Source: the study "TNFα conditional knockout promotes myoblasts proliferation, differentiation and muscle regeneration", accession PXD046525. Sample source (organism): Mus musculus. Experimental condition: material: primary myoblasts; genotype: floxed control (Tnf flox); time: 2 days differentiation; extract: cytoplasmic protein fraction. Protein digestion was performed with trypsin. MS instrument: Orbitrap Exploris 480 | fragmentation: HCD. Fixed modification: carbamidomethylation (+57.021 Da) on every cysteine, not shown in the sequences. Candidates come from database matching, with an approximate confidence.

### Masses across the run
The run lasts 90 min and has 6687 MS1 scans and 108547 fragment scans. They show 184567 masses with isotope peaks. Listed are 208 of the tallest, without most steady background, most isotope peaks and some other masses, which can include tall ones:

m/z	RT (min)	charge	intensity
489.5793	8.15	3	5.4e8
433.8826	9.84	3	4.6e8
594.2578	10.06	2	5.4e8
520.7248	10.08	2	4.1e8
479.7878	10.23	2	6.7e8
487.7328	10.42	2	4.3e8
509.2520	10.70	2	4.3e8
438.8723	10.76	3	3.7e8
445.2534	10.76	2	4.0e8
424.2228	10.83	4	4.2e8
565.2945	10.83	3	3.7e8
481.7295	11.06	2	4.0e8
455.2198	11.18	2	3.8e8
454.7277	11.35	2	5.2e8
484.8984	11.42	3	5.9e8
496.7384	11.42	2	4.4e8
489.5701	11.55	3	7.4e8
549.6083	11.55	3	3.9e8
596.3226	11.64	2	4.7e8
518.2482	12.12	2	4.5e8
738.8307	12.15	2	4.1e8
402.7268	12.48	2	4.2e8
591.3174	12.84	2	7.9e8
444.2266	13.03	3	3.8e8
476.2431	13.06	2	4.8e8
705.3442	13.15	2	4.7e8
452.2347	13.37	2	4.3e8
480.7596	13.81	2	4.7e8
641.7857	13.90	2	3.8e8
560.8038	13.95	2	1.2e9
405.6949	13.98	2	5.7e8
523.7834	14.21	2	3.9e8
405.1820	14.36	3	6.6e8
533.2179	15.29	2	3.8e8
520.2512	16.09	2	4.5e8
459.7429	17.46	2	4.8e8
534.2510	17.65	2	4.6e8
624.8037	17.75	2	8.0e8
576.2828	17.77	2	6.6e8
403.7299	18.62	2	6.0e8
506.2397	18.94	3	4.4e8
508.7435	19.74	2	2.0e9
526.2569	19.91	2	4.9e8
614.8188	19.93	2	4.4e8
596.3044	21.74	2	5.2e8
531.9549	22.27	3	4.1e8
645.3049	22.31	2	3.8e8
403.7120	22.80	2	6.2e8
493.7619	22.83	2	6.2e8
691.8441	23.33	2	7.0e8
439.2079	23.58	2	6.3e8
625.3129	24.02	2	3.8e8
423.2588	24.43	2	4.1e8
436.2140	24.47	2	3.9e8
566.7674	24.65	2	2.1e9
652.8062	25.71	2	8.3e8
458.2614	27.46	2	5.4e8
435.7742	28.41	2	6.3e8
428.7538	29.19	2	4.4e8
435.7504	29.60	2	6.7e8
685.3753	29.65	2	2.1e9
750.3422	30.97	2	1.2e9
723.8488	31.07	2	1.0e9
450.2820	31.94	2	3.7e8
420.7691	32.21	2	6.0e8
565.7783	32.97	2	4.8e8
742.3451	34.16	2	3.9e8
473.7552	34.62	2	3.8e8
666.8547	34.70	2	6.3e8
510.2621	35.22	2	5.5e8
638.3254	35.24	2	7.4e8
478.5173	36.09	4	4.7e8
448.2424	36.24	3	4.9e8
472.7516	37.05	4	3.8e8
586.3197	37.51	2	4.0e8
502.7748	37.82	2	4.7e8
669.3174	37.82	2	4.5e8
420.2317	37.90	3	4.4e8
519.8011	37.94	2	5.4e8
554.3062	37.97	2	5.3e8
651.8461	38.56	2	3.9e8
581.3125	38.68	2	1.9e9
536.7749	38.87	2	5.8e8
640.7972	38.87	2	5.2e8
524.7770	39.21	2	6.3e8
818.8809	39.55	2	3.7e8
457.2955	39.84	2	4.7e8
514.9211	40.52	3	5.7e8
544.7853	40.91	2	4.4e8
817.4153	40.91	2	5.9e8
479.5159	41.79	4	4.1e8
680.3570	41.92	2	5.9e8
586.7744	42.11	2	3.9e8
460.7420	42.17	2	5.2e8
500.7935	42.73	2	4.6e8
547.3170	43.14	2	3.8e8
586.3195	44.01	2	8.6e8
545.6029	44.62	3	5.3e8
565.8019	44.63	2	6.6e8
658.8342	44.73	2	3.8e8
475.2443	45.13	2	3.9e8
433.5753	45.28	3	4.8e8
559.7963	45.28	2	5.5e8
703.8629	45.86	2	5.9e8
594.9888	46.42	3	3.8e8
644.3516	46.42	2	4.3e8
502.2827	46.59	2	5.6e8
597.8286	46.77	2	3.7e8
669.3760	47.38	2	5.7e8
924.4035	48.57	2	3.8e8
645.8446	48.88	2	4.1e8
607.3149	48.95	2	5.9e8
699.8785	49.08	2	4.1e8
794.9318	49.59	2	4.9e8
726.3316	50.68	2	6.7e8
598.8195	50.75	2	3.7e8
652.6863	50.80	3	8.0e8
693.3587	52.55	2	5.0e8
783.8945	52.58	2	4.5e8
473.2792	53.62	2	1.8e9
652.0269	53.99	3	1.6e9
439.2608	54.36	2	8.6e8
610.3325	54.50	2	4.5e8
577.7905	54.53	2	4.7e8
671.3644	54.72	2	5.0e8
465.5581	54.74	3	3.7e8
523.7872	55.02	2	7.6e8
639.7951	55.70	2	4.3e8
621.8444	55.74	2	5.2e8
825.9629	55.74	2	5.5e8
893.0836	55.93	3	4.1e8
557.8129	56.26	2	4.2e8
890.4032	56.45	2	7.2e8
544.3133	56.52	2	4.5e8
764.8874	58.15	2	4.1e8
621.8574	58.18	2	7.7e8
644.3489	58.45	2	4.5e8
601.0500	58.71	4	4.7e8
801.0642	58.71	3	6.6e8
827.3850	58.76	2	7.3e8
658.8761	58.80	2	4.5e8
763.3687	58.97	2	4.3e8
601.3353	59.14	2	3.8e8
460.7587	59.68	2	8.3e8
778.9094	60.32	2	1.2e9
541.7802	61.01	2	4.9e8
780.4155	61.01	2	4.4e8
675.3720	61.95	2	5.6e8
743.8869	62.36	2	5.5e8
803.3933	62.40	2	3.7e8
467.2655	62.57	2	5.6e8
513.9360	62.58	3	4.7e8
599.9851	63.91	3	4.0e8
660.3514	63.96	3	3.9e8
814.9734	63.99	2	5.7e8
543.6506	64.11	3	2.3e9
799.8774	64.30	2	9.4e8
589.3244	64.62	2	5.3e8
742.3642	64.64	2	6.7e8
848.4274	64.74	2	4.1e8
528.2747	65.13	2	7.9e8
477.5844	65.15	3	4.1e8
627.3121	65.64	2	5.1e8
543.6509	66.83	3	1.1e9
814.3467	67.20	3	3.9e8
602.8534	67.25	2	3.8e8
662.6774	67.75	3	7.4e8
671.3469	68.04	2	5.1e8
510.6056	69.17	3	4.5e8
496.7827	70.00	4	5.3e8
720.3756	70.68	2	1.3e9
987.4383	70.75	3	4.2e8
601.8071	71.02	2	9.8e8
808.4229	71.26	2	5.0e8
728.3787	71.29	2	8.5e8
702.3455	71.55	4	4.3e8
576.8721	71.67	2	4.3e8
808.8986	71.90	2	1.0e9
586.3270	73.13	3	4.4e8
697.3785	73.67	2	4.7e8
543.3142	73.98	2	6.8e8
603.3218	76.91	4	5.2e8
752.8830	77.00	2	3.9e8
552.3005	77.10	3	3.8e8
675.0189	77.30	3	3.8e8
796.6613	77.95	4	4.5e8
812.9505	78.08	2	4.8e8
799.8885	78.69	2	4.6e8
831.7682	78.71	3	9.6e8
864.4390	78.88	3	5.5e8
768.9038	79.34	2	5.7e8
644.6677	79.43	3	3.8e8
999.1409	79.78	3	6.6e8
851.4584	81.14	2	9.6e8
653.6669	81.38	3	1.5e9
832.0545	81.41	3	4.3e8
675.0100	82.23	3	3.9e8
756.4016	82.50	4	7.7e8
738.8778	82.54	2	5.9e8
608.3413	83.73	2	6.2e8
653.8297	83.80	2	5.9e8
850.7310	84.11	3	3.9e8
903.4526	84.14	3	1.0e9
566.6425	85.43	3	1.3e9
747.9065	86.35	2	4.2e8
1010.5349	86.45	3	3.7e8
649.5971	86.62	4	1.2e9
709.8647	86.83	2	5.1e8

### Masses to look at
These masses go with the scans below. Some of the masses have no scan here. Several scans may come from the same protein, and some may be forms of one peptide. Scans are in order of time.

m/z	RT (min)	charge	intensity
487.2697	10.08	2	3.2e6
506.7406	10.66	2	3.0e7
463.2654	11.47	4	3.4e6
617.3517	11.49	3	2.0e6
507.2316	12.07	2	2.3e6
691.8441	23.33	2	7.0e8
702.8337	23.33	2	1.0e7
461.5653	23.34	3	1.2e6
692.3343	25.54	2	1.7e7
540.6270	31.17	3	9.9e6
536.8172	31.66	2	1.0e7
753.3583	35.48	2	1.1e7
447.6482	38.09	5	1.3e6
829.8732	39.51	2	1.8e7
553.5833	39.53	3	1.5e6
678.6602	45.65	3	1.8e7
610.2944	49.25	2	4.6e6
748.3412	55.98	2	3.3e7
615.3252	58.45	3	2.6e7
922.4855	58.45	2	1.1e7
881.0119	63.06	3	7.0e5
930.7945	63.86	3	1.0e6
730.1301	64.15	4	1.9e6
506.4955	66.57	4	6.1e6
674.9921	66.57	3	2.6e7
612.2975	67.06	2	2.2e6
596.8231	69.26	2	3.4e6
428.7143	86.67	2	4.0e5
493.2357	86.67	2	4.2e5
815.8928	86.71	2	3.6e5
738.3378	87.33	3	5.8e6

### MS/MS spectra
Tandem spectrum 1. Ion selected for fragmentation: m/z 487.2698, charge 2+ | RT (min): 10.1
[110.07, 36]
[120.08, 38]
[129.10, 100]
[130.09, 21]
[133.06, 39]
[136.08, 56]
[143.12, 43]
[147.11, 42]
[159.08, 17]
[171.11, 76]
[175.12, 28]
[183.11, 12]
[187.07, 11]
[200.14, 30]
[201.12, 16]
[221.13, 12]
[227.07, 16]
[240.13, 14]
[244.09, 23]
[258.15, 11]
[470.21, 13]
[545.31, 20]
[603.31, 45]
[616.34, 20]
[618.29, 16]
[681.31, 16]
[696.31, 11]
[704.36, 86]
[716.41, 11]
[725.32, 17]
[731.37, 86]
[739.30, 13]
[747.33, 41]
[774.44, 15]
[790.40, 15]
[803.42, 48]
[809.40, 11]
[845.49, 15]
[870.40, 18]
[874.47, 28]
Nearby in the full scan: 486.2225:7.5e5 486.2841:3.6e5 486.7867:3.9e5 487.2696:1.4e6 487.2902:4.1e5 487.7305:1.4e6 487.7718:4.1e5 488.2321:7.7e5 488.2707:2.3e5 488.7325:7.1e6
Leading candidate: VAVTGAEAQK (99%)
Annotated peaks: 129.10 (y1-H2O) | 130.09 (y1-NH3) | 143.12 (a2) | 147.11 (y1) | 171.11 (b2) | 258.15 (y2-NH3) | 603.31 (y6) | 704.36 (y7) | 803.42 (y8) | 874.47 (y9)

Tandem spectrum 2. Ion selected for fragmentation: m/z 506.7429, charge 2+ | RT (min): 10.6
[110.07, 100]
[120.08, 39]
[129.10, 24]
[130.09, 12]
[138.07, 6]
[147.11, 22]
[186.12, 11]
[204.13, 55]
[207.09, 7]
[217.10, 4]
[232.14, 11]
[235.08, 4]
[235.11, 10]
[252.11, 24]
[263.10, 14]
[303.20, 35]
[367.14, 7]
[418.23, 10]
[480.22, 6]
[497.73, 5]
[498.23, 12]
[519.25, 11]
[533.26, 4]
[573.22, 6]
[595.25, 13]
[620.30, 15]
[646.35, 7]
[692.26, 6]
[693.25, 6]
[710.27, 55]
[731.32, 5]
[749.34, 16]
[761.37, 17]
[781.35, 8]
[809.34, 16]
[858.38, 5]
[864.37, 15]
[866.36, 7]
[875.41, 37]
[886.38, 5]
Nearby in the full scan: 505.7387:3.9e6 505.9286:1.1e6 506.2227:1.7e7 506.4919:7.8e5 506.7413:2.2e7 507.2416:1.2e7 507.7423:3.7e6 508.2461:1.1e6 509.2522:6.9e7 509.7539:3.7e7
Leading candidate: HNDLDDVGK (90%)
Annotated peaks: 110.07 (imm H) | 129.10 (y1-H2O) | 130.09 (y1-NH3) | 147.11 (y1) | 186.12 (y2-H2O) | 204.13 (y2) | 235.08 (b2-NH3) | 252.11 (b2) | 303.20 (y3) | 367.14 (b3) | 418.23 (y4) | 480.22 (b4) | 497.73 (precursor-H2O^2) | 498.23 (precursor-NH3^2) | 533.26 (y5) | 595.25 (b5) | 646.35 (y6) | 692.26 (b6-H2O) | 693.25 (b6-NH3) | 710.27 (b6) | 761.37 (y7) | 781.35 (a7) | 809.34 (b7) | 858.38 (y8-NH3) | 866.36 (b8) | 875.41 (y8)
Likely co-fragmented peptide: FDETTADGR [z=2] - 232.14 (y2) | 263.10 (b2) | 519.25 (y5) | 620.30 (y6) | 749.34 (y7) | 864.37 (y8)

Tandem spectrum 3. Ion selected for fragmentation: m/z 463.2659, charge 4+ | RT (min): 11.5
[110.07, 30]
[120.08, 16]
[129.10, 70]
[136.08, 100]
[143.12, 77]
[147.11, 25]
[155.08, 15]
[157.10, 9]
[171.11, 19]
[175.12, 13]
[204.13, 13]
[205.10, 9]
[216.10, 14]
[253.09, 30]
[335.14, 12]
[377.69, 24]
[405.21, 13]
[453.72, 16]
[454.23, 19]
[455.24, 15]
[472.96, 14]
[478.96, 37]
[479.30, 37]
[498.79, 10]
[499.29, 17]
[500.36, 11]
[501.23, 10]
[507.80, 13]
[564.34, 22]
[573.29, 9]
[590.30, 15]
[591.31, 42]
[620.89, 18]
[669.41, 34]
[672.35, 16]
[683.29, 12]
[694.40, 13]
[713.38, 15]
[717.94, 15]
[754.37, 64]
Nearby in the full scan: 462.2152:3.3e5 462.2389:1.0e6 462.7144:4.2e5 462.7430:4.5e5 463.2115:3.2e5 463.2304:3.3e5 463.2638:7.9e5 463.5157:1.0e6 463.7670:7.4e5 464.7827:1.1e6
Leading candidate: EATNPPIIQEEKPKKK (90%)
Annotated peaks: 129.10 (y1-H2O) | 147.11 (y1) | 478.96 (y12^3) | 479.30 (y12^3 13C) | 498.79 (y8-H2O^2) | 499.29 (y8-NH3^2) | 500.36 (y4) | 507.80 (y8^2) | 564.34 (y9^2) | 620.89 (y10^2) | 669.41 (y11^2) | 717.94 (y12^2)

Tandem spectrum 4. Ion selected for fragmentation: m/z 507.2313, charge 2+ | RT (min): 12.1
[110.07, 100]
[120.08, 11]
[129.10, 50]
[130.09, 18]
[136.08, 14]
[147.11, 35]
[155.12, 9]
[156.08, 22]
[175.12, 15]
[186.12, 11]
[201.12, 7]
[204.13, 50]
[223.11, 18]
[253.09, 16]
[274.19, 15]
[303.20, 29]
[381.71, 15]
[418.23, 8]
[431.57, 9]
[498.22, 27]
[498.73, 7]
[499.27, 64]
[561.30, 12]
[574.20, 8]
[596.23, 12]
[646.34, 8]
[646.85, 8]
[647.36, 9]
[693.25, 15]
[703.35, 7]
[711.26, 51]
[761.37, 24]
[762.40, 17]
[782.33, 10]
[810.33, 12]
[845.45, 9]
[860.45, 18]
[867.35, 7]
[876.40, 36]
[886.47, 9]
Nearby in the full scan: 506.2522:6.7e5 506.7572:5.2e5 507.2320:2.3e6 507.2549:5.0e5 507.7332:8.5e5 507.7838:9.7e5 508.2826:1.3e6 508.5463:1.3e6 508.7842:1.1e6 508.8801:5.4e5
Against scan 2, this peptide measures about 0.98 Da heavier. The peaks in common include that scan's y1, y2, y3, y4, y6 and y7. Moved by the same mass: that scan's b2 to 253.09, b5 to 596.23, b6 to 711.26, b7 to 810.33, b8 to 867.35.
Leading candidate: HN(deam)DLDDVGK (99%)
Annotated peaks: 110.07 (imm H) | 129.10 (y1-H2O) | 130.09 (y1-NH3) | 147.11 (y1) | 186.12 (y2-H2O) | 204.13 (y2) | 253.09 (b2) | 303.20 (y3) | 418.23 (y4) | 498.22 (precursor-H2O^2) | 596.23 (b5) | 646.34 (y6) | 693.25 (b6-H2O) | 711.26 (b6) | 761.37 (y7) | 782.33 (a7) | 810.33 (b7) | 867.35 (b8) | 876.40 (y8)

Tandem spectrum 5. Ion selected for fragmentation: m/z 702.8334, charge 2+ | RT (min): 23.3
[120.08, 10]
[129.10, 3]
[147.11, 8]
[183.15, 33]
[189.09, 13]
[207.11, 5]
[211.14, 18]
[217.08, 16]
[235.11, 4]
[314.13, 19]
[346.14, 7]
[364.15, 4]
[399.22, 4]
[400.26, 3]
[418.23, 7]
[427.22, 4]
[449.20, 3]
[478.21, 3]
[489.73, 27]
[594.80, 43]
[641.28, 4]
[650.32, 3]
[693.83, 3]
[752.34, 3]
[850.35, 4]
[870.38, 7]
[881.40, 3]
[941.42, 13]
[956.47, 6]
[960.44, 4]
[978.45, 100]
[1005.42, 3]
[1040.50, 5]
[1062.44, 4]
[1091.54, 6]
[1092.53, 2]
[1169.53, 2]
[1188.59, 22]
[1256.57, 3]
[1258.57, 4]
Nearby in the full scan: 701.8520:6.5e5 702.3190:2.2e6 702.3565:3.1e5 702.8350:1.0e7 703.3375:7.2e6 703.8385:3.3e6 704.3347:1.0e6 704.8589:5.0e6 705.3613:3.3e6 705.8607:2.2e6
Leading candidate: SEPIPESNEGPVK, carrying a sodium ion in place of a proton (+21.982 Da) at an undetermined site (90%)
Annotated peaks: 129.10 (y1-H2O) | 147.11 (y1) | 183.15 (internal PI-CO) | 189.09 (a2) | 211.14 (internal PI) | 217.08 (b2) | 314.13 (b3) | 399.22 (a4) | 400.26 (y4) | 427.22 (b4) | 449.20 (internal IPE(na)S) | 489.73 (y9^2) | 594.80 (y11^2) | 650.32 (y12-H2O^2) | 693.83 (precursor-H2O^2) | 881.40 (y8) | 960.44 (y9-H2O) | 978.45 (y9) | 1005.42 (b9) | 1062.44 (b10) | 1091.54 (y10) | 1188.59 (y11)

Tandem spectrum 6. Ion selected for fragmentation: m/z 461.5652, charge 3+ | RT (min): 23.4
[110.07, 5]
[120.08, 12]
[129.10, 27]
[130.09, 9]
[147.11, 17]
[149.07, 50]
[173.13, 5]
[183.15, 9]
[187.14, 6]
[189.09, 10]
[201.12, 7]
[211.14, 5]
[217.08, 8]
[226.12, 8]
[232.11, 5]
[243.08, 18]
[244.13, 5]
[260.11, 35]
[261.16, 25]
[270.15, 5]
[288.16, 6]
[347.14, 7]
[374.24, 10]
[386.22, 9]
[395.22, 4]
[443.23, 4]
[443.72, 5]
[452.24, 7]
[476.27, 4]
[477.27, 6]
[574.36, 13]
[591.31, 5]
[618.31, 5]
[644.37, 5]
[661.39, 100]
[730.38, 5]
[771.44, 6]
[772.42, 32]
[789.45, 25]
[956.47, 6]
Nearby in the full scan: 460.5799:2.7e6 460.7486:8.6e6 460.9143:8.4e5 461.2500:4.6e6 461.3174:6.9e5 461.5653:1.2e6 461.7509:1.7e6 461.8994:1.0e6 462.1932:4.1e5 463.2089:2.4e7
Relative to scan 5, this peptide measures about 21.98 Da lighter. Recurring here: scan 5's b2 and y1. Shifted by that mass: scan 5's y9 to 956.47.
Leading candidate: SEPIPESNEGPVK (90%)
Annotated peaks: 129.10 (y1-H2O) | 130.09 (y1-NH3) | 147.11 (y1) | 189.09 (a2) | 217.08 (b2) | 730.38 (y7) | 956.47 (y9)
Likely co-fragmented peptide: MQSLSLNK [z=2] - 260.11 (b2) | 261.16 (y2) | 347.14 (b3) | 374.24 (y3) | 574.36 (y5) | 661.39 (y6) | 789.45 (y7)

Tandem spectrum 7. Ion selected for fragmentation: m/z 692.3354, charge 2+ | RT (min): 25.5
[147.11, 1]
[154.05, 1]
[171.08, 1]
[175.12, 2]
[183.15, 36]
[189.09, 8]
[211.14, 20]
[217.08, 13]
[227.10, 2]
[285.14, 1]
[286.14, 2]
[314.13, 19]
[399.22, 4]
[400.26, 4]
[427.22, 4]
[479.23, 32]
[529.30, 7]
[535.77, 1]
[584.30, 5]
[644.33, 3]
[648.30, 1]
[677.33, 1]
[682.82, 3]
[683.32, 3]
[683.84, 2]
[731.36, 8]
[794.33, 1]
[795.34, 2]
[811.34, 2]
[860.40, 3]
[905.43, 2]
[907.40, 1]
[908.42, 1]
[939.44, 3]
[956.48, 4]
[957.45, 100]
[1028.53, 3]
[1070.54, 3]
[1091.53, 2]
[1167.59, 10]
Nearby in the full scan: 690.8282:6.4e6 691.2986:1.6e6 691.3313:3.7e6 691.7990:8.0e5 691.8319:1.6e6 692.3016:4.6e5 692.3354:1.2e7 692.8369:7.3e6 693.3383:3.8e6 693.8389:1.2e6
Compared with scan 6, this peptide measures about 0.98 Da heavier. Recurring here: that scan's b2 and y1. Moved by the same mass: that scan's y7 to 731.36, y9 to 957.45.
Leading candidate: SEPIPESN(deam)EGPVK (99%)
Annotated peaks: 147.11 (y1) | 183.15 (internal PI-CO) | 189.09 (a2) | 211.14 (internal PI) | 217.08 (b2) | 227.10 (internal EP) | 286.14 (a3) | 314.13 (b3) | 399.22 (a4) | 400.26 (y4) | 427.22 (b4) | 479.23 (y9^2) | 529.30 (y5) | 535.77 (y10^2) | 584.30 (y11^2) | 644.33 (y6) | 731.36 (y7) | 860.40 (y8) | 939.44 (y9-H2O) | 957.45 (y9) | 1070.54 (y10) | 1167.59 (y11)

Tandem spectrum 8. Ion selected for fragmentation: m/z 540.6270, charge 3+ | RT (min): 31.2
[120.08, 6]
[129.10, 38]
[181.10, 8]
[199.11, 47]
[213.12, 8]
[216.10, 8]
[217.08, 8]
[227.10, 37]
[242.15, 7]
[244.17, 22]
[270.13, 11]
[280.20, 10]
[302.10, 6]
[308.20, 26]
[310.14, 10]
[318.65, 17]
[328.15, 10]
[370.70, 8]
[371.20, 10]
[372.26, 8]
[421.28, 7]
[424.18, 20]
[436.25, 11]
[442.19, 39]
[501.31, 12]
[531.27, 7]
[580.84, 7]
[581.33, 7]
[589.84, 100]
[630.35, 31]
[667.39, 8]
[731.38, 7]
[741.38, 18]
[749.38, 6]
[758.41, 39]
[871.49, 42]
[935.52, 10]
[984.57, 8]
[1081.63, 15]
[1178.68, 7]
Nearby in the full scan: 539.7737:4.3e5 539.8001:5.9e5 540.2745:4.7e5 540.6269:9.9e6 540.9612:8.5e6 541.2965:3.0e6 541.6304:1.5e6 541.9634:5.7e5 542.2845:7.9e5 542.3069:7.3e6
Leading candidate: (+26)-EATNPPIIQEEKPK (90%)
Annotated peaks: 129.10 (y1-H2O) | 199.11 (a2) | 216.10 (internal TN) | 227.10 (b2) | 242.15 (y4-H2O^2) | 244.17 (y2) | 308.20 (internal PPI) | 310.14 (b3-H2O) | 328.15 (b3) | 370.70 (y6-H2O^2) | 372.26 (y3) | 421.28 (internal PPII) | 424.18 (b4-H2O) | 436.25 (y7^2) | 442.19 (b4) | 501.31 (y4) | 580.84 (y10-H2O^2) | 581.33 (y10-NH3^2) | 589.84 (y10^2) | 630.35 (y5) | 731.38 (b7-H2O) | 741.38 (y6-NH3) | 749.38 (b7) | 758.41 (y6) | 871.49 (y7) | 984.57 (y8) | 1081.63 (y9) | 1178.68 (y10)

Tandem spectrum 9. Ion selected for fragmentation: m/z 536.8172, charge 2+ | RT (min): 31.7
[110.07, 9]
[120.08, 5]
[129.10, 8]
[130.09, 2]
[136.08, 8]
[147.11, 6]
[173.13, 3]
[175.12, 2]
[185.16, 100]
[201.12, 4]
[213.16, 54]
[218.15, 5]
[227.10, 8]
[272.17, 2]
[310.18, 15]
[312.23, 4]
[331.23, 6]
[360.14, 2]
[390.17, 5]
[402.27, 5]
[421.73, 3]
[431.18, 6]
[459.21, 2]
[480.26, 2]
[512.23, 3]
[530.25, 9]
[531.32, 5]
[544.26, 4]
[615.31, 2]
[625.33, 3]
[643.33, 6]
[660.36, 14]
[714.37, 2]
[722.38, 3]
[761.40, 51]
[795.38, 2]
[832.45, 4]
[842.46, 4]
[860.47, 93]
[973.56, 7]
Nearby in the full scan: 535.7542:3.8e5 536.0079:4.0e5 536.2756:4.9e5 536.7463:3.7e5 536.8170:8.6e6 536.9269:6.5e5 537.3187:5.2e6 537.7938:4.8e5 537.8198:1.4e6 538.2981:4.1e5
Leading candidate: VIVTEEAIAK (99%)
Annotated peaks: 129.10 (y1-H2O) | 130.09 (y1-NH3) | 147.11 (y1) | 185.16 (a2) | 201.12 (y2-NH3) | 213.16 (b2) | 218.15 (y2) | 312.23 (b3) | 331.23 (y3) | 360.14 (internal TEE) | 402.27 (y4) | 421.73 (y8-H2O^2) | 431.18 (internal TEEA) | 459.21 (internal VTEE) | 643.33 (y6-NH3) | 660.36 (y6) | 761.40 (y7) | 842.46 (y8-H2O) | 860.47 (y8) | 973.56 (y9)

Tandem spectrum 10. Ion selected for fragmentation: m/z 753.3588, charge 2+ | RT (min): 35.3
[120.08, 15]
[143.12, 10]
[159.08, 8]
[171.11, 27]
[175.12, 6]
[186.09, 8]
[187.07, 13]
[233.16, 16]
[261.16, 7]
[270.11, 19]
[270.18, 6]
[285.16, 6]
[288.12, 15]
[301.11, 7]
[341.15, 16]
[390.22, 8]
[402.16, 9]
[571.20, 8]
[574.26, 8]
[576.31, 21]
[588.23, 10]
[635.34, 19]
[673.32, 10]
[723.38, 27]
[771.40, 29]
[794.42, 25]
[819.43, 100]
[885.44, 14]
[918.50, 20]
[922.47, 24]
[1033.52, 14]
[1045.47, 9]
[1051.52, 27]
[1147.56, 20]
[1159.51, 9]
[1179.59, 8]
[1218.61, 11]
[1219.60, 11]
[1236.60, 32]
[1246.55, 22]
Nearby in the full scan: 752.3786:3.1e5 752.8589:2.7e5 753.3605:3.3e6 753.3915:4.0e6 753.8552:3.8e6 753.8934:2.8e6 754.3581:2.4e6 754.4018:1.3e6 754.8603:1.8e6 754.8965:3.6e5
Leading candidate: DATANDVPSPYEVK (99%)
Annotated peaks: 159.08 (a2) | 186.09 (internal AN) | 187.07 (b2) | 270.11 (b3-H2O) | 288.12 (b3) | 301.11 (internal AND) | 341.15 (b4-H2O) | 402.16 (internal TAND) | 571.20 (b6-NH3) | 574.26 (internal PSPYE) | 588.23 (b6) | 635.34 (y5) | 673.32 (internal PSPYEV) | 819.43 (y7) | 918.50 (y8) | 1033.52 (y9) | 1147.56 (y10) | 1218.61 (y11) | 1219.60 (y11 13C)

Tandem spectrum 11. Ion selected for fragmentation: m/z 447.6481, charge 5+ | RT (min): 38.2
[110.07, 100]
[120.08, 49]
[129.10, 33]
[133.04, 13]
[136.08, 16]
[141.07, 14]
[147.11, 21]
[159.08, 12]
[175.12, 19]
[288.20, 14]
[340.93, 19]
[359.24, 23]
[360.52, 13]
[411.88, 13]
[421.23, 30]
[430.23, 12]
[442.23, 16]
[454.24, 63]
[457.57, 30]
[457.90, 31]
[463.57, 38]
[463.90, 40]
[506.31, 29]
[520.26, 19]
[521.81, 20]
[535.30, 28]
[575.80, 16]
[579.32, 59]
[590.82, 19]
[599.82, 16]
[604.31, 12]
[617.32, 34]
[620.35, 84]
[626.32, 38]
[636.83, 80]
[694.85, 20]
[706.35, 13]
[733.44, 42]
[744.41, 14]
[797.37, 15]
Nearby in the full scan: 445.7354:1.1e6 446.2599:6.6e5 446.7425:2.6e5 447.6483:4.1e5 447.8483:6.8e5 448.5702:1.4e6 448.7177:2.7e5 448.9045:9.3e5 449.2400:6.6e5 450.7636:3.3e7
Leading candidate: RRPVMSNHTATHILNFALR (99%)
Annotated peaks: 110.07 (imm H) | 120.08 (imm F) | 175.12 (y1) | 288.20 (y2) | 359.24 (y3) | 360.52 (b9^3) | 421.23 (b7^2) | 463.57 (b12^3) | 463.90 (b12^3 13C) | 506.31 (y4) | 575.80 (b10^2) | 617.32 (b11-H2O^2) | 620.35 (y5) | 626.32 (b11^2) | 694.85 (b12^2) | 733.44 (y6)

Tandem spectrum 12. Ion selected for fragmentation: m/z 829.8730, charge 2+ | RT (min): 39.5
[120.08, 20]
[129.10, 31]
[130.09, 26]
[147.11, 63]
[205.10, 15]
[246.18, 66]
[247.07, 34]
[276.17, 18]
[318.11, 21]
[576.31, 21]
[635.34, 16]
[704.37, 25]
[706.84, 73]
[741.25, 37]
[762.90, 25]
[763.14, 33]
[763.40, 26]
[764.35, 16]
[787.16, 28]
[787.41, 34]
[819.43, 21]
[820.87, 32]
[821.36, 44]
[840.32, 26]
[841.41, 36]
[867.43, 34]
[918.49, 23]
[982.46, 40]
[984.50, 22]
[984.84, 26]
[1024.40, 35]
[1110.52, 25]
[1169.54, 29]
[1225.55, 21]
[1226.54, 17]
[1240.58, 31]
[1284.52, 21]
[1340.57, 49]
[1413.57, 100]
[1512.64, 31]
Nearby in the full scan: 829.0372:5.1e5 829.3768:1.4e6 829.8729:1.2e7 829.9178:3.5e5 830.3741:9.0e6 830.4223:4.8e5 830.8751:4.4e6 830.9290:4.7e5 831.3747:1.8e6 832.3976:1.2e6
Against scan 10, the neutral mass is about 153.03 Da heavier. The peaks in common include scan 10's y5, y7 and y8. Moved by the same mass: scan 10's b6 to 741.25 (b7 here).
Leading candidate: MDATANDVPSPYEVK plus a sodium ion in place of a proton (+21.982 Da), site not determined (90%)
Annotated peaks: 129.10 (y1-H2O) | 130.09 (y1-NH3) | 147.11 (y1) | 246.18 (y2) | 247.07 (b2) | 318.11 (b3) | 635.34 (y5) | 706.84 (y13^2) | 741.25 (b7) | 764.35 (y14^2) | 819.43 (y7) | 820.87 (precursor-H2O^2) | 821.36 (precursor-NH3^2) | 840.32 (b8) | 918.49 (y8) | 1024.40 (b10) | 1169.54 (y10) | 1240.58 (y11) | 1284.52 (b12) | 1413.57 (b13) | 1512.64 (b14)

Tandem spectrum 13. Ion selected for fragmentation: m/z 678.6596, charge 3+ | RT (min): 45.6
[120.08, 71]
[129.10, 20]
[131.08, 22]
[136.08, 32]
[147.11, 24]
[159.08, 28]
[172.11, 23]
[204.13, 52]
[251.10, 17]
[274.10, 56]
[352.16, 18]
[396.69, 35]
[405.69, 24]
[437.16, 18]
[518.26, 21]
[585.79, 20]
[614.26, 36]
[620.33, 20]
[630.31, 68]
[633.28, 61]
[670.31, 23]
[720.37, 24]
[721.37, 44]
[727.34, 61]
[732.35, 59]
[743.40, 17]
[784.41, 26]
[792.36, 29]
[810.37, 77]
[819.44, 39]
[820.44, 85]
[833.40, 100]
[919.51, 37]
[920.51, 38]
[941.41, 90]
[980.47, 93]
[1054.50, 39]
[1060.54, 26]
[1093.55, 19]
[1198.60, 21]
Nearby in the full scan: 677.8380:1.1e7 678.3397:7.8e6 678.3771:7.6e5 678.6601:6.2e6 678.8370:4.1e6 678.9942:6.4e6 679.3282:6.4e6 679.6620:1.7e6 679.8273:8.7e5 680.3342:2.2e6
Leading candidate: THSPQTSAMLFTVDNEAGK (99%)
Annotated peaks: 120.08 (imm F) | 129.10 (y1-H2O) | 147.11 (y1) | 204.13 (y2) | 396.69 (b8-H2O^2) | 405.69 (b8^2) | 518.26 (y5) | 633.28 (y6) | 732.35 (y7) | 792.36 (b8-H2O) | 810.37 (b8) | 833.40 (y8) | 941.41 (b9) | 980.47 (y9) | 1054.50 (b10) | 1093.55 (y10)
Likely co-fragmented peptide: SADYVVTGAWSAK [z=2] - 159.08 (b2) | 274.10 (b3) | 437.16 (b4) | 720.37 (y7) | 819.44 (y8)

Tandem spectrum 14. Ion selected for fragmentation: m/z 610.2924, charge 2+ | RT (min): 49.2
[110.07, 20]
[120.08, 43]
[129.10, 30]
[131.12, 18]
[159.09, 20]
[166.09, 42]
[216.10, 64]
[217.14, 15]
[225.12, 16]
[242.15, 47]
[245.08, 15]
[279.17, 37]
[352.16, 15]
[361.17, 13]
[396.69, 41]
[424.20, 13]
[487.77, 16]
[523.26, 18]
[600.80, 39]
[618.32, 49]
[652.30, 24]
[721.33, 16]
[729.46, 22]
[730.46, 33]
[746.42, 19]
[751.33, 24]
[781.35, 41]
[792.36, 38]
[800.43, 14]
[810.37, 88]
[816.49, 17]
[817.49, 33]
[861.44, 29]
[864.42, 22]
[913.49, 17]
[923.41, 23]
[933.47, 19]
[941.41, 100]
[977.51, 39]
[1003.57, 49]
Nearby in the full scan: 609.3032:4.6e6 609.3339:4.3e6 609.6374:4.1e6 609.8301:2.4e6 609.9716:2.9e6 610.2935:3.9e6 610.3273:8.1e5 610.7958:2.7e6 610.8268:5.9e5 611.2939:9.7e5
Compared with scan 13, the neutral mass is about 814.39 Da lighter. Shared peaks include scan 13's b8 and b9. Moved by the same mass: scan 13's y9 to 166.09 (y1 here), y10 to 279.17 (y2 here).
Leading candidate: THSPQTSAMLF (85%); or other (15%)
Annotated peaks: 110.07 (imm H) | 120.08 (imm F) | 166.09 (y1) | 279.17 (y2) | 361.17 (b7-H2O^2) | 396.69 (b8-H2O^2) | 652.30 (b6) | 721.33 (b7-H2O) | 792.36 (b8-H2O) | 810.37 (b8) | 923.41 (b9-H2O) | 941.41 (b9)

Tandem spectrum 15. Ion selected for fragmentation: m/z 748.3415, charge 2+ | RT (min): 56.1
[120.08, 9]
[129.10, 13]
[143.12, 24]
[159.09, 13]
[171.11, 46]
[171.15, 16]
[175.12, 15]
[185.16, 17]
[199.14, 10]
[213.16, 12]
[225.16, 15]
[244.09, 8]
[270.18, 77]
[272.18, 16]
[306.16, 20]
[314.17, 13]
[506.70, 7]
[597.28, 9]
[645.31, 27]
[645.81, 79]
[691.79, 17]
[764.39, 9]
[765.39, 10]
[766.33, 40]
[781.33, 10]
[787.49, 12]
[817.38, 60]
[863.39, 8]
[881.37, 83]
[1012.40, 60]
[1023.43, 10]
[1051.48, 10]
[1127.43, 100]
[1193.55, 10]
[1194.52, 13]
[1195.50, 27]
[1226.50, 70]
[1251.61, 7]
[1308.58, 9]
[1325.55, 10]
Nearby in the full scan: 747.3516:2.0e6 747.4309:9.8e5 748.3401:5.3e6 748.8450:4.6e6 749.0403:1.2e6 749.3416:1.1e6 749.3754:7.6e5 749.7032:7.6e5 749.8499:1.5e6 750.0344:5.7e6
Leading candidate: GLVVDMN(deam)GFEEER (99%)
Annotated peaks: 120.08 (imm F) | 143.12 (a2) | 171.11 (b2) | 171.15 (internal VV-CO) | 175.12 (y1) | 185.16 (internal LV-CO) | 199.14 (internal VV) | 213.16 (internal LV) | 270.18 (b3) | 314.17 (internal VVD) | 506.70 (y8^2) | 766.33 (y6) | 881.37 (y7) | 1012.40 (y8) | 1127.43 (y9) | 1226.50 (y10)

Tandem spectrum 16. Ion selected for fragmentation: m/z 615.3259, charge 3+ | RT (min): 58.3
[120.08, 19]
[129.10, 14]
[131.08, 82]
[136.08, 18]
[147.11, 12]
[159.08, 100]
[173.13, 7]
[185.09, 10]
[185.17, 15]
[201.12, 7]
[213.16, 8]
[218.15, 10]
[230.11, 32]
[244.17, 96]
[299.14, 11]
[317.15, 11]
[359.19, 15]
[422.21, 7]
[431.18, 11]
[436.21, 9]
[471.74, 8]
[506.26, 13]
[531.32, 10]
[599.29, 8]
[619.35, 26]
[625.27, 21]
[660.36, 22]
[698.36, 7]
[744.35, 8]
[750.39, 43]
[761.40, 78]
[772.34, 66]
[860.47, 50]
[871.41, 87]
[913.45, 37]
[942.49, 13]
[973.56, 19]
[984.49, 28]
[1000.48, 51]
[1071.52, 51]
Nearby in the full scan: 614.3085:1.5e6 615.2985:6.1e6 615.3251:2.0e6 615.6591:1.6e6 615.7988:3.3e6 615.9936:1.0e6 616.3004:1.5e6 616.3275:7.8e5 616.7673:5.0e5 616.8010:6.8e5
Relative to scan 9, this peptide measures about 771.34 Da heavier. The peaks in common include scan 9's y1, y2, y6, y7, y8 and y9. Shifted by that mass: that scan's b2 to 984.49 (b10 here).
Leading candidate: NSSHAGAFVIVTEEAIAK (99%)
Annotated peaks: 120.08 (imm F) | 129.10 (y1-H2O) | 147.11 (y1) | 201.12 (y2-NH3) | 218.15 (y2) | 431.18 (internal TEEA) | 436.21 (b9^2) | 531.32 (y5) | 625.27 (b7) | 660.36 (y6) | 761.40 (y7) | 772.34 (b8) | 860.47 (y8) | 871.41 (b9) | 973.56 (y9) | 984.49 (b10)

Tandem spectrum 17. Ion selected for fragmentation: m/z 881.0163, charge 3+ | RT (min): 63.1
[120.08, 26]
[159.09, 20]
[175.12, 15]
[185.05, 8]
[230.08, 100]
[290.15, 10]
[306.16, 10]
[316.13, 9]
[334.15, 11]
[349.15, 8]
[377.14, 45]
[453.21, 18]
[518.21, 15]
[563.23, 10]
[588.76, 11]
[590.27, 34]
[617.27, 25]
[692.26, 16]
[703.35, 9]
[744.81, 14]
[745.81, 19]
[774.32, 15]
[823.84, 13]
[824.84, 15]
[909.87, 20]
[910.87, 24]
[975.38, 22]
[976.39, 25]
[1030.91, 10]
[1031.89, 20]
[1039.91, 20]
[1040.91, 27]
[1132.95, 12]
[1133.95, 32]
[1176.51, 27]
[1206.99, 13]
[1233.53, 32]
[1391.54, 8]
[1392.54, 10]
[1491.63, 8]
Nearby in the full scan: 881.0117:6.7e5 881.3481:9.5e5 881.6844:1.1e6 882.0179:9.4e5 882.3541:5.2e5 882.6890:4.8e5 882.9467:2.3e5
Leading candidate: DNFWEM(ox)GD(-h2o)TGPCGPCSEIHYDR (70%); or DNFWEM(ox)GDT(-h2o)GPCGPCSEIHYDR (10%); or DNFWE(-h2o)M(ox)GDTGPCGPCSEIHYDR (5%)
Positional isomers that this scan does not fully resolve.
Annotated peaks, assuming the first: 120.08 (imm F) | 159.09 (imm W) | 175.12 (y1) | 230.08 (b2) | 290.15 (y2) | 306.16 (internal FW-CO) | 316.13 (internal WE) | 334.15 (internal FW) | 349.15 (a3) | 377.14 (b3) | 453.21 (y3) | 563.23 (b4) | 588.76 (y9^2) | 590.27 (y4) | 617.27 (y10^2) | 692.26 (b5) | 703.35 (y5) | 745.81 (y12^2) | 774.32 (y13^2) | 824.84 (y14^2) | 975.38 (y17^2) | 1030.91 (y18-H2O^2) | 1039.91 (y18^2) | 1132.95 (y19^2) | 1176.51 (y9) | 1233.53 (y10)

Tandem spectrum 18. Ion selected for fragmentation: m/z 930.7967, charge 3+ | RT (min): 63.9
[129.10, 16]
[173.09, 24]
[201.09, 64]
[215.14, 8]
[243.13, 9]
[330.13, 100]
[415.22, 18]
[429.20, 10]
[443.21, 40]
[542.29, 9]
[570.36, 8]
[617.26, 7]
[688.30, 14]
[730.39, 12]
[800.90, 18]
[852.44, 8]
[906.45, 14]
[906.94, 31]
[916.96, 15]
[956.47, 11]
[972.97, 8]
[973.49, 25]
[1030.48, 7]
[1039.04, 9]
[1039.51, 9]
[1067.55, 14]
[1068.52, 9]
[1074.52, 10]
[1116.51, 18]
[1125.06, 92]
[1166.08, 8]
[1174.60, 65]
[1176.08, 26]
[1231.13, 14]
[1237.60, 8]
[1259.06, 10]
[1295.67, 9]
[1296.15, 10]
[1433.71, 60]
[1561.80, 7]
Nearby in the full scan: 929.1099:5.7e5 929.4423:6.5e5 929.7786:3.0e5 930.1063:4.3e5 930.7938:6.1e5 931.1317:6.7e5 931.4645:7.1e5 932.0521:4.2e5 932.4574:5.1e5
Leading candidate: AEEIVN(deam)GMIEAAKPVYTQDCPLAAAK (99%)
Annotated peaks: 129.10 (y1-H2O) | 173.09 (a2) | 201.09 (b2) | 215.14 (internal EI-CO) | 243.13 (internal EI) | 330.13 (b3) | 415.22 (a4) | 443.21 (b4) | 542.29 (b5) | 570.36 (y6) | 730.39 (y7) | 852.44 (y16^2) | 916.96 (y17^2) | 973.49 (y9) | 1039.04 (y19^2) | 1067.55 (y20^2) | 1074.52 (y10) | 1125.06 (y21^2) | 1166.08 (y22-NH3^2) | 1174.60 (y22^2) | 1231.13 (y23^2) | 1237.60 (y11) | 1295.67 (y24^2) | 1433.71 (y13) | 1561.80 (y14)

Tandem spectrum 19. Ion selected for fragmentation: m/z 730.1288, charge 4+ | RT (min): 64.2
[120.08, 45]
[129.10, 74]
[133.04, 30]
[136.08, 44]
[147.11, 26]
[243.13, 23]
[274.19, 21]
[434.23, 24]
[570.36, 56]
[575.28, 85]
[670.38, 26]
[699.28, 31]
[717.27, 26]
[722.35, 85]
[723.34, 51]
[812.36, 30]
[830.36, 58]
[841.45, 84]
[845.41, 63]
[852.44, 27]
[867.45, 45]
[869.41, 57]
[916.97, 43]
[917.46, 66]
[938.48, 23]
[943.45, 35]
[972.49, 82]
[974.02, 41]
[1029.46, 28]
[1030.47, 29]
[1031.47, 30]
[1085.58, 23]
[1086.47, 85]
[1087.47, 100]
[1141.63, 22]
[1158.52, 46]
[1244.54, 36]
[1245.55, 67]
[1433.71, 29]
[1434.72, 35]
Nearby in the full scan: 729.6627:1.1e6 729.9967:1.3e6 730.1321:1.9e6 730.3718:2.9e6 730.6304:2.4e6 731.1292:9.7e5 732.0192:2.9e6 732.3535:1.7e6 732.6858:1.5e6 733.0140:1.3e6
Relative to scan 18, the neutral mass is about 127.12 Da heavier. Shared peaks include that scan's y6, y13, y16^2 and y17^2.
Leading candidate: KAEEIVNGMIEAAKPVYTQDCPLAAAK (90%)
Annotated peaks: 129.10 (y1-H2O) | 133.04 (imm C(cam)) | 136.08 (imm Y) | 147.11 (y1) | 570.36 (y6) | 670.38 (b6) | 841.45 (b8) | 852.44 (y16^2) | 916.97 (y17^2) | 917.46 (y17^2 13C) | 972.49 (b9) | 1085.58 (b10) | 1433.71 (y13) | 1434.72 (y13 13C)
Likely co-fragmented peptide: SHSGSSSSLLSAGCFFGDEVR [z=3] - 274.19 (y2) | 575.28 (y5) | 722.35 (y6) | 830.36 (b9) | 869.41 (y7) | 943.45 (b10) | 1029.46 (y8) | 1086.47 (y9) | 1244.54 (y11)

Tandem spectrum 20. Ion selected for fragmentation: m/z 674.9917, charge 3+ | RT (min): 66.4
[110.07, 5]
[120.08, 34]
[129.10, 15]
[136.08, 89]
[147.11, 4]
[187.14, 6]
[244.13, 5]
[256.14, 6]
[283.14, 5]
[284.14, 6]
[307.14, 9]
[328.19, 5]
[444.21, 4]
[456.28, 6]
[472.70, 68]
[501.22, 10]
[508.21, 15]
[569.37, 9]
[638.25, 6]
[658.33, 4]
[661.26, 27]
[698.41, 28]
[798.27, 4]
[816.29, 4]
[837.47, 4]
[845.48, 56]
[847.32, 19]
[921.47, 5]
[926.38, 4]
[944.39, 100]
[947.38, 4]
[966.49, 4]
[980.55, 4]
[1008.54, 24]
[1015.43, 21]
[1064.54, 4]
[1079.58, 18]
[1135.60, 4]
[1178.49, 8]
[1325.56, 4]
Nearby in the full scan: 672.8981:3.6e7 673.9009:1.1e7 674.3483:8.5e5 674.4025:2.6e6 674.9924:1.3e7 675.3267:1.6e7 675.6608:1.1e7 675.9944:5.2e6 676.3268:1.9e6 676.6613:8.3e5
Leading candidate: KDVLIEFYAPWCGHCK (99%)
Annotated peaks: 110.07 (imm H) | 120.08 (imm F) | 129.10 (y1-H2O) | 136.08 (imm Y) | 147.11 (y1) | 244.13 (b2) | 256.14 (internal PW-CO) | 284.14 (internal PW) | 307.14 (y2) | 328.19 (internal DVL) | 456.28 (b4) | 472.70 (y7^2) | 501.22 (y4) | 508.21 (y8^2) | 569.37 (b5) | 638.25 (internal PWCGH) | 661.26 (y5) | 698.41 (b6) | 845.48 (b7) | 944.39 (y7) | 980.55 (a8) | 1008.54 (b8) | 1015.43 (y8) | 1079.58 (b9) | 1178.49 (y9) | 1325.56 (y10)

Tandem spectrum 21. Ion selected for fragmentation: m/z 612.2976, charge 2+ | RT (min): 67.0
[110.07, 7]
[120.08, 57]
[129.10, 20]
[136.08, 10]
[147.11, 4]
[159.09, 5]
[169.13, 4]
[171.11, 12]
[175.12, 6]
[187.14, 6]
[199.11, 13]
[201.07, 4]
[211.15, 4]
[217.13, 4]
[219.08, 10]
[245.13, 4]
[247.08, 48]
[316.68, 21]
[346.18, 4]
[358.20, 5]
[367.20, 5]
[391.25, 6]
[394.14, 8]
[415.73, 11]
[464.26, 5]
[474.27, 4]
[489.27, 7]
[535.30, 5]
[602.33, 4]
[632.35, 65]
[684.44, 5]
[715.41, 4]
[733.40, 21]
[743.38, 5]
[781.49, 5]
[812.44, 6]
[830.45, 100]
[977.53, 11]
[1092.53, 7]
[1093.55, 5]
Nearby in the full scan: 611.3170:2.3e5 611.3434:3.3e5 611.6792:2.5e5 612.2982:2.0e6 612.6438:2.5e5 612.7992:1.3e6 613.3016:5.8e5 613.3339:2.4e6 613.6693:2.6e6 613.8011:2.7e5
Leading candidate: MDFPTPAAAFR (99%)
Annotated peaks: 120.08 (imm F) | 171.11 (internal PT-CO) | 175.12 (y1) | 199.11 (internal PT) | 217.13 (internal FP-CO) | 219.08 (a2) | 245.13 (internal FP) | 247.08 (b2) | 316.68 (y6^2) | 346.18 (internal FPT) | 358.20 (y7-H2O^2) | 367.20 (y7^2) | 394.14 (b3) | 415.73 (y8^2) | 464.26 (y4) | 489.27 (y9^2) | 535.30 (y5) | 632.35 (y6) | 733.40 (y7) | 812.44 (y8-H2O) | 830.45 (y8) | 977.53 (y9) | 1092.53 (y10)

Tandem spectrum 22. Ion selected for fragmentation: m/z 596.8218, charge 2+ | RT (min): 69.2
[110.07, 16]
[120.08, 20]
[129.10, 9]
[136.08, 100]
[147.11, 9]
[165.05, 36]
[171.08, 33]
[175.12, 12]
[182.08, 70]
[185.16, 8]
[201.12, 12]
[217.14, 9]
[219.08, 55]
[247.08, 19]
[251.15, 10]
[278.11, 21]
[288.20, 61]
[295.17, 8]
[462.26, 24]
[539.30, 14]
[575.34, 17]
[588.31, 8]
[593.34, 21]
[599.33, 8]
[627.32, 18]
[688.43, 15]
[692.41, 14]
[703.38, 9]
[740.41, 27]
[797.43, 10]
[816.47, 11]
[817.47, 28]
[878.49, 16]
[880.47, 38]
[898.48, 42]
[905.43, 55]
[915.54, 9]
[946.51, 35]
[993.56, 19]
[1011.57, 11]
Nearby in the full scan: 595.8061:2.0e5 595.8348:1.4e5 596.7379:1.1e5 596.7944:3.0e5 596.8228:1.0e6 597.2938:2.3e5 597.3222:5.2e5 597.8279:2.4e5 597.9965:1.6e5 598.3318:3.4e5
Leading candidate: GGYVLHIGTIY (99%)
Annotated peaks: 110.07 (imm H) | 136.08 (imm Y) | 182.08 (y1) | 251.15 (internal LH) | 278.11 (b3) | 295.17 (y2) | 588.31 (precursor-NH3^2) | 599.33 (a6) | 627.32 (b6) | 703.38 (y6) | 740.41 (b7) | 797.43 (b8) | 816.47 (y7) | 880.47 (b9-H2O) | 898.48 (b9) | 915.54 (y8) | 993.56 (b10-H2O) | 1011.57 (b10)

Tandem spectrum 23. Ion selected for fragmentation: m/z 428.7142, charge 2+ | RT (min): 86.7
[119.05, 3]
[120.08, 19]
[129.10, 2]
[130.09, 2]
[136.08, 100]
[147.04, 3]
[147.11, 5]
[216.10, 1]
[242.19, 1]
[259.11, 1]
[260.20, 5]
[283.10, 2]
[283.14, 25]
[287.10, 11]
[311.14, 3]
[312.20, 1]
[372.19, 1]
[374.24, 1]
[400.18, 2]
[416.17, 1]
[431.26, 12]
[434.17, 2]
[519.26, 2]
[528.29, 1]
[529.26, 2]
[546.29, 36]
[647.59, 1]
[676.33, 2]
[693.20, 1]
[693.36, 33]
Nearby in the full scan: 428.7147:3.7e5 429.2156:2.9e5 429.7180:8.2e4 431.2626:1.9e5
Leading candidate: YFDGNLK (99%)
Annotated peaks: 120.08 (imm F) | 129.10 (y1-H2O) | 130.09 (y1-NH3) | 136.08 (imm Y) | 147.11 (y1) | 242.19 (y2-H2O) | 260.20 (y2) | 283.14 (a2) | 287.10 (internal DGN) | 311.14 (b2) | 374.24 (y3) | 400.18 (internal DGNL) | 431.26 (y4) | 434.17 (internal FDGN) | 529.26 (y5-NH3) | 546.29 (y5) | 676.33 (y6-NH3) | 693.36 (y6)

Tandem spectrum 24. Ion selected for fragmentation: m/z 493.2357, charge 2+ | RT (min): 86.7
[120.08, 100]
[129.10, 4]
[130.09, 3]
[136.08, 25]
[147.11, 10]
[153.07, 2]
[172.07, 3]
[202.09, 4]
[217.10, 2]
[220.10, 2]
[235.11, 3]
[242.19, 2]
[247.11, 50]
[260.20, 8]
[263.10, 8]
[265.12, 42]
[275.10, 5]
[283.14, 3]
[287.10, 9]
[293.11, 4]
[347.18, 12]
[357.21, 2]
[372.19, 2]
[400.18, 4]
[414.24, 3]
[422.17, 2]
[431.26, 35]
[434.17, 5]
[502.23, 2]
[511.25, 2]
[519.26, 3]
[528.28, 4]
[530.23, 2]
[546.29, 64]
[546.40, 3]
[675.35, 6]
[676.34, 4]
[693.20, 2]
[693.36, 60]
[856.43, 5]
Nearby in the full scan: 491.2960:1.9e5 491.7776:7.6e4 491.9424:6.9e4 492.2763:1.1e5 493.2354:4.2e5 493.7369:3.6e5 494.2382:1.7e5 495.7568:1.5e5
Against scan 23, the neutral mass is about 129.04 Da heavier. The two peak together, so the shorter may have broken off the longer in the ion source. Shared peaks include that scan's y1, y2, y4, y5 and y6.
Leading candidate: EYFDGNLK (99%)
Annotated peaks: 120.08 (imm F) | 129.10 (y1-H2O) | 130.09 (y1-NH3) | 136.08 (imm Y) | 147.11 (y1) | 172.07 (internal GN) | 235.11 (internal FD-CO) | 242.19 (y2-H2O) | 260.20 (y2) | 263.10 (internal FD) | 265.12 (a2) | 275.10 (b2-H2O) | 287.10 (internal DGN) | 293.11 (b2) | 347.18 (y6^2) | 357.21 (y3-NH3) | 400.18 (internal DGNL) | 414.24 (y4-NH3) | 422.17 (b3-H2O) | 431.26 (y4) | 434.17 (internal FDGN) | 528.28 (y5-H2O) | 546.29 (y5) | 675.35 (y6-H2O) | 676.34 (y6-NH3) | 693.36 (y6) | 856.43 (y7)

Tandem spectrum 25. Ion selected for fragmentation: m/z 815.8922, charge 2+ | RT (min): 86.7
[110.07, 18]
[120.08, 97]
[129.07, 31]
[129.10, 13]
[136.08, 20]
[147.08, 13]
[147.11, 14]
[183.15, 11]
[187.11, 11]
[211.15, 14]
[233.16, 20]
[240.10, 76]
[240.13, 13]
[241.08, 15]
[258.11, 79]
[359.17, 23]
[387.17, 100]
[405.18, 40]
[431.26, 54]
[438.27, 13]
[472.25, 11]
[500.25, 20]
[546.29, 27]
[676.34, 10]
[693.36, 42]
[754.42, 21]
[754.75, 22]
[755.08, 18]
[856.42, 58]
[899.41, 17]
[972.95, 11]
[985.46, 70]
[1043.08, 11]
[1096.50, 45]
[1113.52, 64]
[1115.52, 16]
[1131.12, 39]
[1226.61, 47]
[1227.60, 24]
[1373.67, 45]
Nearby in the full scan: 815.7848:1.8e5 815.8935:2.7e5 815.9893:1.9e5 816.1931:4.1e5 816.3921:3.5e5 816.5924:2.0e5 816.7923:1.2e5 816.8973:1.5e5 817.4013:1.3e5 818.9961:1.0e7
Relative to scan 24, the neutral mass is about 645.31 Da heavier. Shared peaks include that scan's y1, y4, y5, y6 and y7.
Leading candidate: EQFLQEYFDGNLK (99%)
Annotated peaks: 120.08 (imm F) | 129.10 (y1-H2O) | 136.08 (imm Y) | 147.11 (y1) | 240.10 (b2-H2O) | 241.08 (b2-NH3) | 258.11 (b2) | 387.17 (b3-H2O) | 405.18 (b3) | 431.26 (y4) | 500.25 (b4-H2O) | 546.29 (y5) | 676.34 (y6-NH3) | 693.36 (y6) | 856.42 (y7) | 985.46 (y8) | 1096.50 (y9-NH3) | 1113.52 (y9) | 1226.61 (y10) | 1373.67 (y11)

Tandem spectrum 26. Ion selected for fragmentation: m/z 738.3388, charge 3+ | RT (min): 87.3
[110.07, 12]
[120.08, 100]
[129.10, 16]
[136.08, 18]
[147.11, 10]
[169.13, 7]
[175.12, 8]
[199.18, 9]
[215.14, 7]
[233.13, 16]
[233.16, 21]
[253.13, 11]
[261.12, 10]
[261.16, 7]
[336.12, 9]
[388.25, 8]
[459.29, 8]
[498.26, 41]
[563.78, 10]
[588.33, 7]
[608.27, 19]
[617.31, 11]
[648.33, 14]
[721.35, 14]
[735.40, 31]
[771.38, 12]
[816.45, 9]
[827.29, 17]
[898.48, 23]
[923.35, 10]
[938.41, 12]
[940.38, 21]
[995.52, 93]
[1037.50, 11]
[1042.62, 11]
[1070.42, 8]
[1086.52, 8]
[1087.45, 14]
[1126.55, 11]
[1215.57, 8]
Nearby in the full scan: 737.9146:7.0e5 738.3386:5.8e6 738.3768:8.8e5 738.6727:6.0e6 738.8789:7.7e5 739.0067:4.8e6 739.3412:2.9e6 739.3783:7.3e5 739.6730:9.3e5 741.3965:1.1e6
Leading candidate: MSNYDTDLFMPYFEAIQK (99%)
Annotated peaks: 120.08 (imm F) | 129.10 (y1-H2O) | 136.08 (imm Y) | 147.11 (y1) | 233.13 (internal PY-CO) | 233.16 (internal LF-CO) | 261.12 (internal PY) | 261.16 (internal LF) | 388.25 (y3) | 459.29 (y4) | 498.26 (y8^2) | 563.78 (y9^2) | 588.33 (y5) | 608.27 (internal PYFEA) | 721.35 (internal PYFEAI) | 735.40 (y6) | 827.29 (b7) | 898.48 (y7) | 923.35 (b8-NH3) | 940.38 (b8) | 995.52 (y8) | 1070.42 (b9-NH3) | 1087.45 (b9) | 1126.55 (y9)

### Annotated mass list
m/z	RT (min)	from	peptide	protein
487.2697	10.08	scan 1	VAVTGAEAQK	Aars1
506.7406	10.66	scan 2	HNDLDDVGK	Aars1
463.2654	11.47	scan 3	EATNPPIIQEEKPKKK	Pdia3
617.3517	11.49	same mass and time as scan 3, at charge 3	EATNPPIIQEEKPKKK	Pdia3
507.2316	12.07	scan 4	HN(deam)DLDDVGK	Aars1
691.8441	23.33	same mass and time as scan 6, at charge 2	SEPIPESNEGPVK	Pdia3
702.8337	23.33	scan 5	SEPIPESNEGPVK + a sodium ion in place of a proton (+21.982 Da) (site open)	Pdia3
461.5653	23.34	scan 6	SEPIPESNEGPVK	Pdia3
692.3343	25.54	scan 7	SEPIPESN(deam)EGPVK	Pdia3
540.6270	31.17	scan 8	(+26)-EATNPPIIQEEKPK	Pdia3
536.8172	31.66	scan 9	VIVTEEAIAK	Aars1
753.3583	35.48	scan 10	DATANDVPSPYEVK	Pdia3
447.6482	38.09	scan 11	RRPVMSNHTATHILNFALR	Aars1
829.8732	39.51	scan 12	MDATANDVPSPYEVK with a sodium ion in place of a proton (+21.982 Da); the site is not settled	Pdia3
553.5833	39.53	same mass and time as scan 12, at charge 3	MDATANDVPSPYEVK with a sodium ion in place of a proton (+21.982 Da); the site is not settled	Pdia3
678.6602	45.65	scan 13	THSPQTSAMLFTVDNEAGK	Aars1
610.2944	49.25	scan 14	THSPQTSAMLF	Aars1
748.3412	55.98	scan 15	GLVVDMN(deam)GFEEER	Aars1
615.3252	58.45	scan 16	NSSHAGAFVIVTEEAIAK	Aars1
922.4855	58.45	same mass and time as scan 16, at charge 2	NSSHAGAFVIVTEEAIAK	Aars1
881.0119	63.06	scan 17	DNFWEM(ox)GD(-h2o)TGPCGPCSEIHYDR (site uncertain)	Aars1
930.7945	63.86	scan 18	AEEIVN(deam)GMIEAAKPVYTQDCPLAAAK	Aars1
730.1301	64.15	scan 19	KAEEIVNGMIEAAKPVYTQDCPLAAAK	Aars1
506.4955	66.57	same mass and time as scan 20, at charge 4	KDVLIEFYAPWCGHCK	Pdia3 (or a close relative)
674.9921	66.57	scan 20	KDVLIEFYAPWCGHCK	Pdia3 (or a close relative)
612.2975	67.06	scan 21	MDFPTPAAAFR	Nfu1
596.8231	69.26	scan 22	GGYVLHIGTIY	Aars1
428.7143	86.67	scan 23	YFDGNLK	Pdia3
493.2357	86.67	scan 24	EYFDGNLK	Pdia3
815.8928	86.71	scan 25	EQFLQEYFDGNLK	Pdia3
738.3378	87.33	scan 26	MSNYDTDLFMPYFEAIQK	Aars1

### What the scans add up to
- Scans 1, 2, 4, 9, 11, 13, 14, 15, 16, 17, 18, 19, 22 and 26: 13 peptides of Alanine--tRNA ligase, cytoplasmic (Aars1, Q8BGQ7). These scans cover residues 82-90, 173-194, 255-272, 433-445, 570-580, 598-616, 651-677, 730-747, 753-762 and 880-898 of its 968 residues.
- Scans 3, 5, 6, 7, 8, 10, 12, 20, 23, 24 and 25: 9 peptides of Protein disulfide-isomerase A3 (Pdia3, P27773). These scans cover residues 350-362, 367-379, 395-410, 434-448 and 483-498 of its 505 residues. 1 of the peptides could also come from a close relative.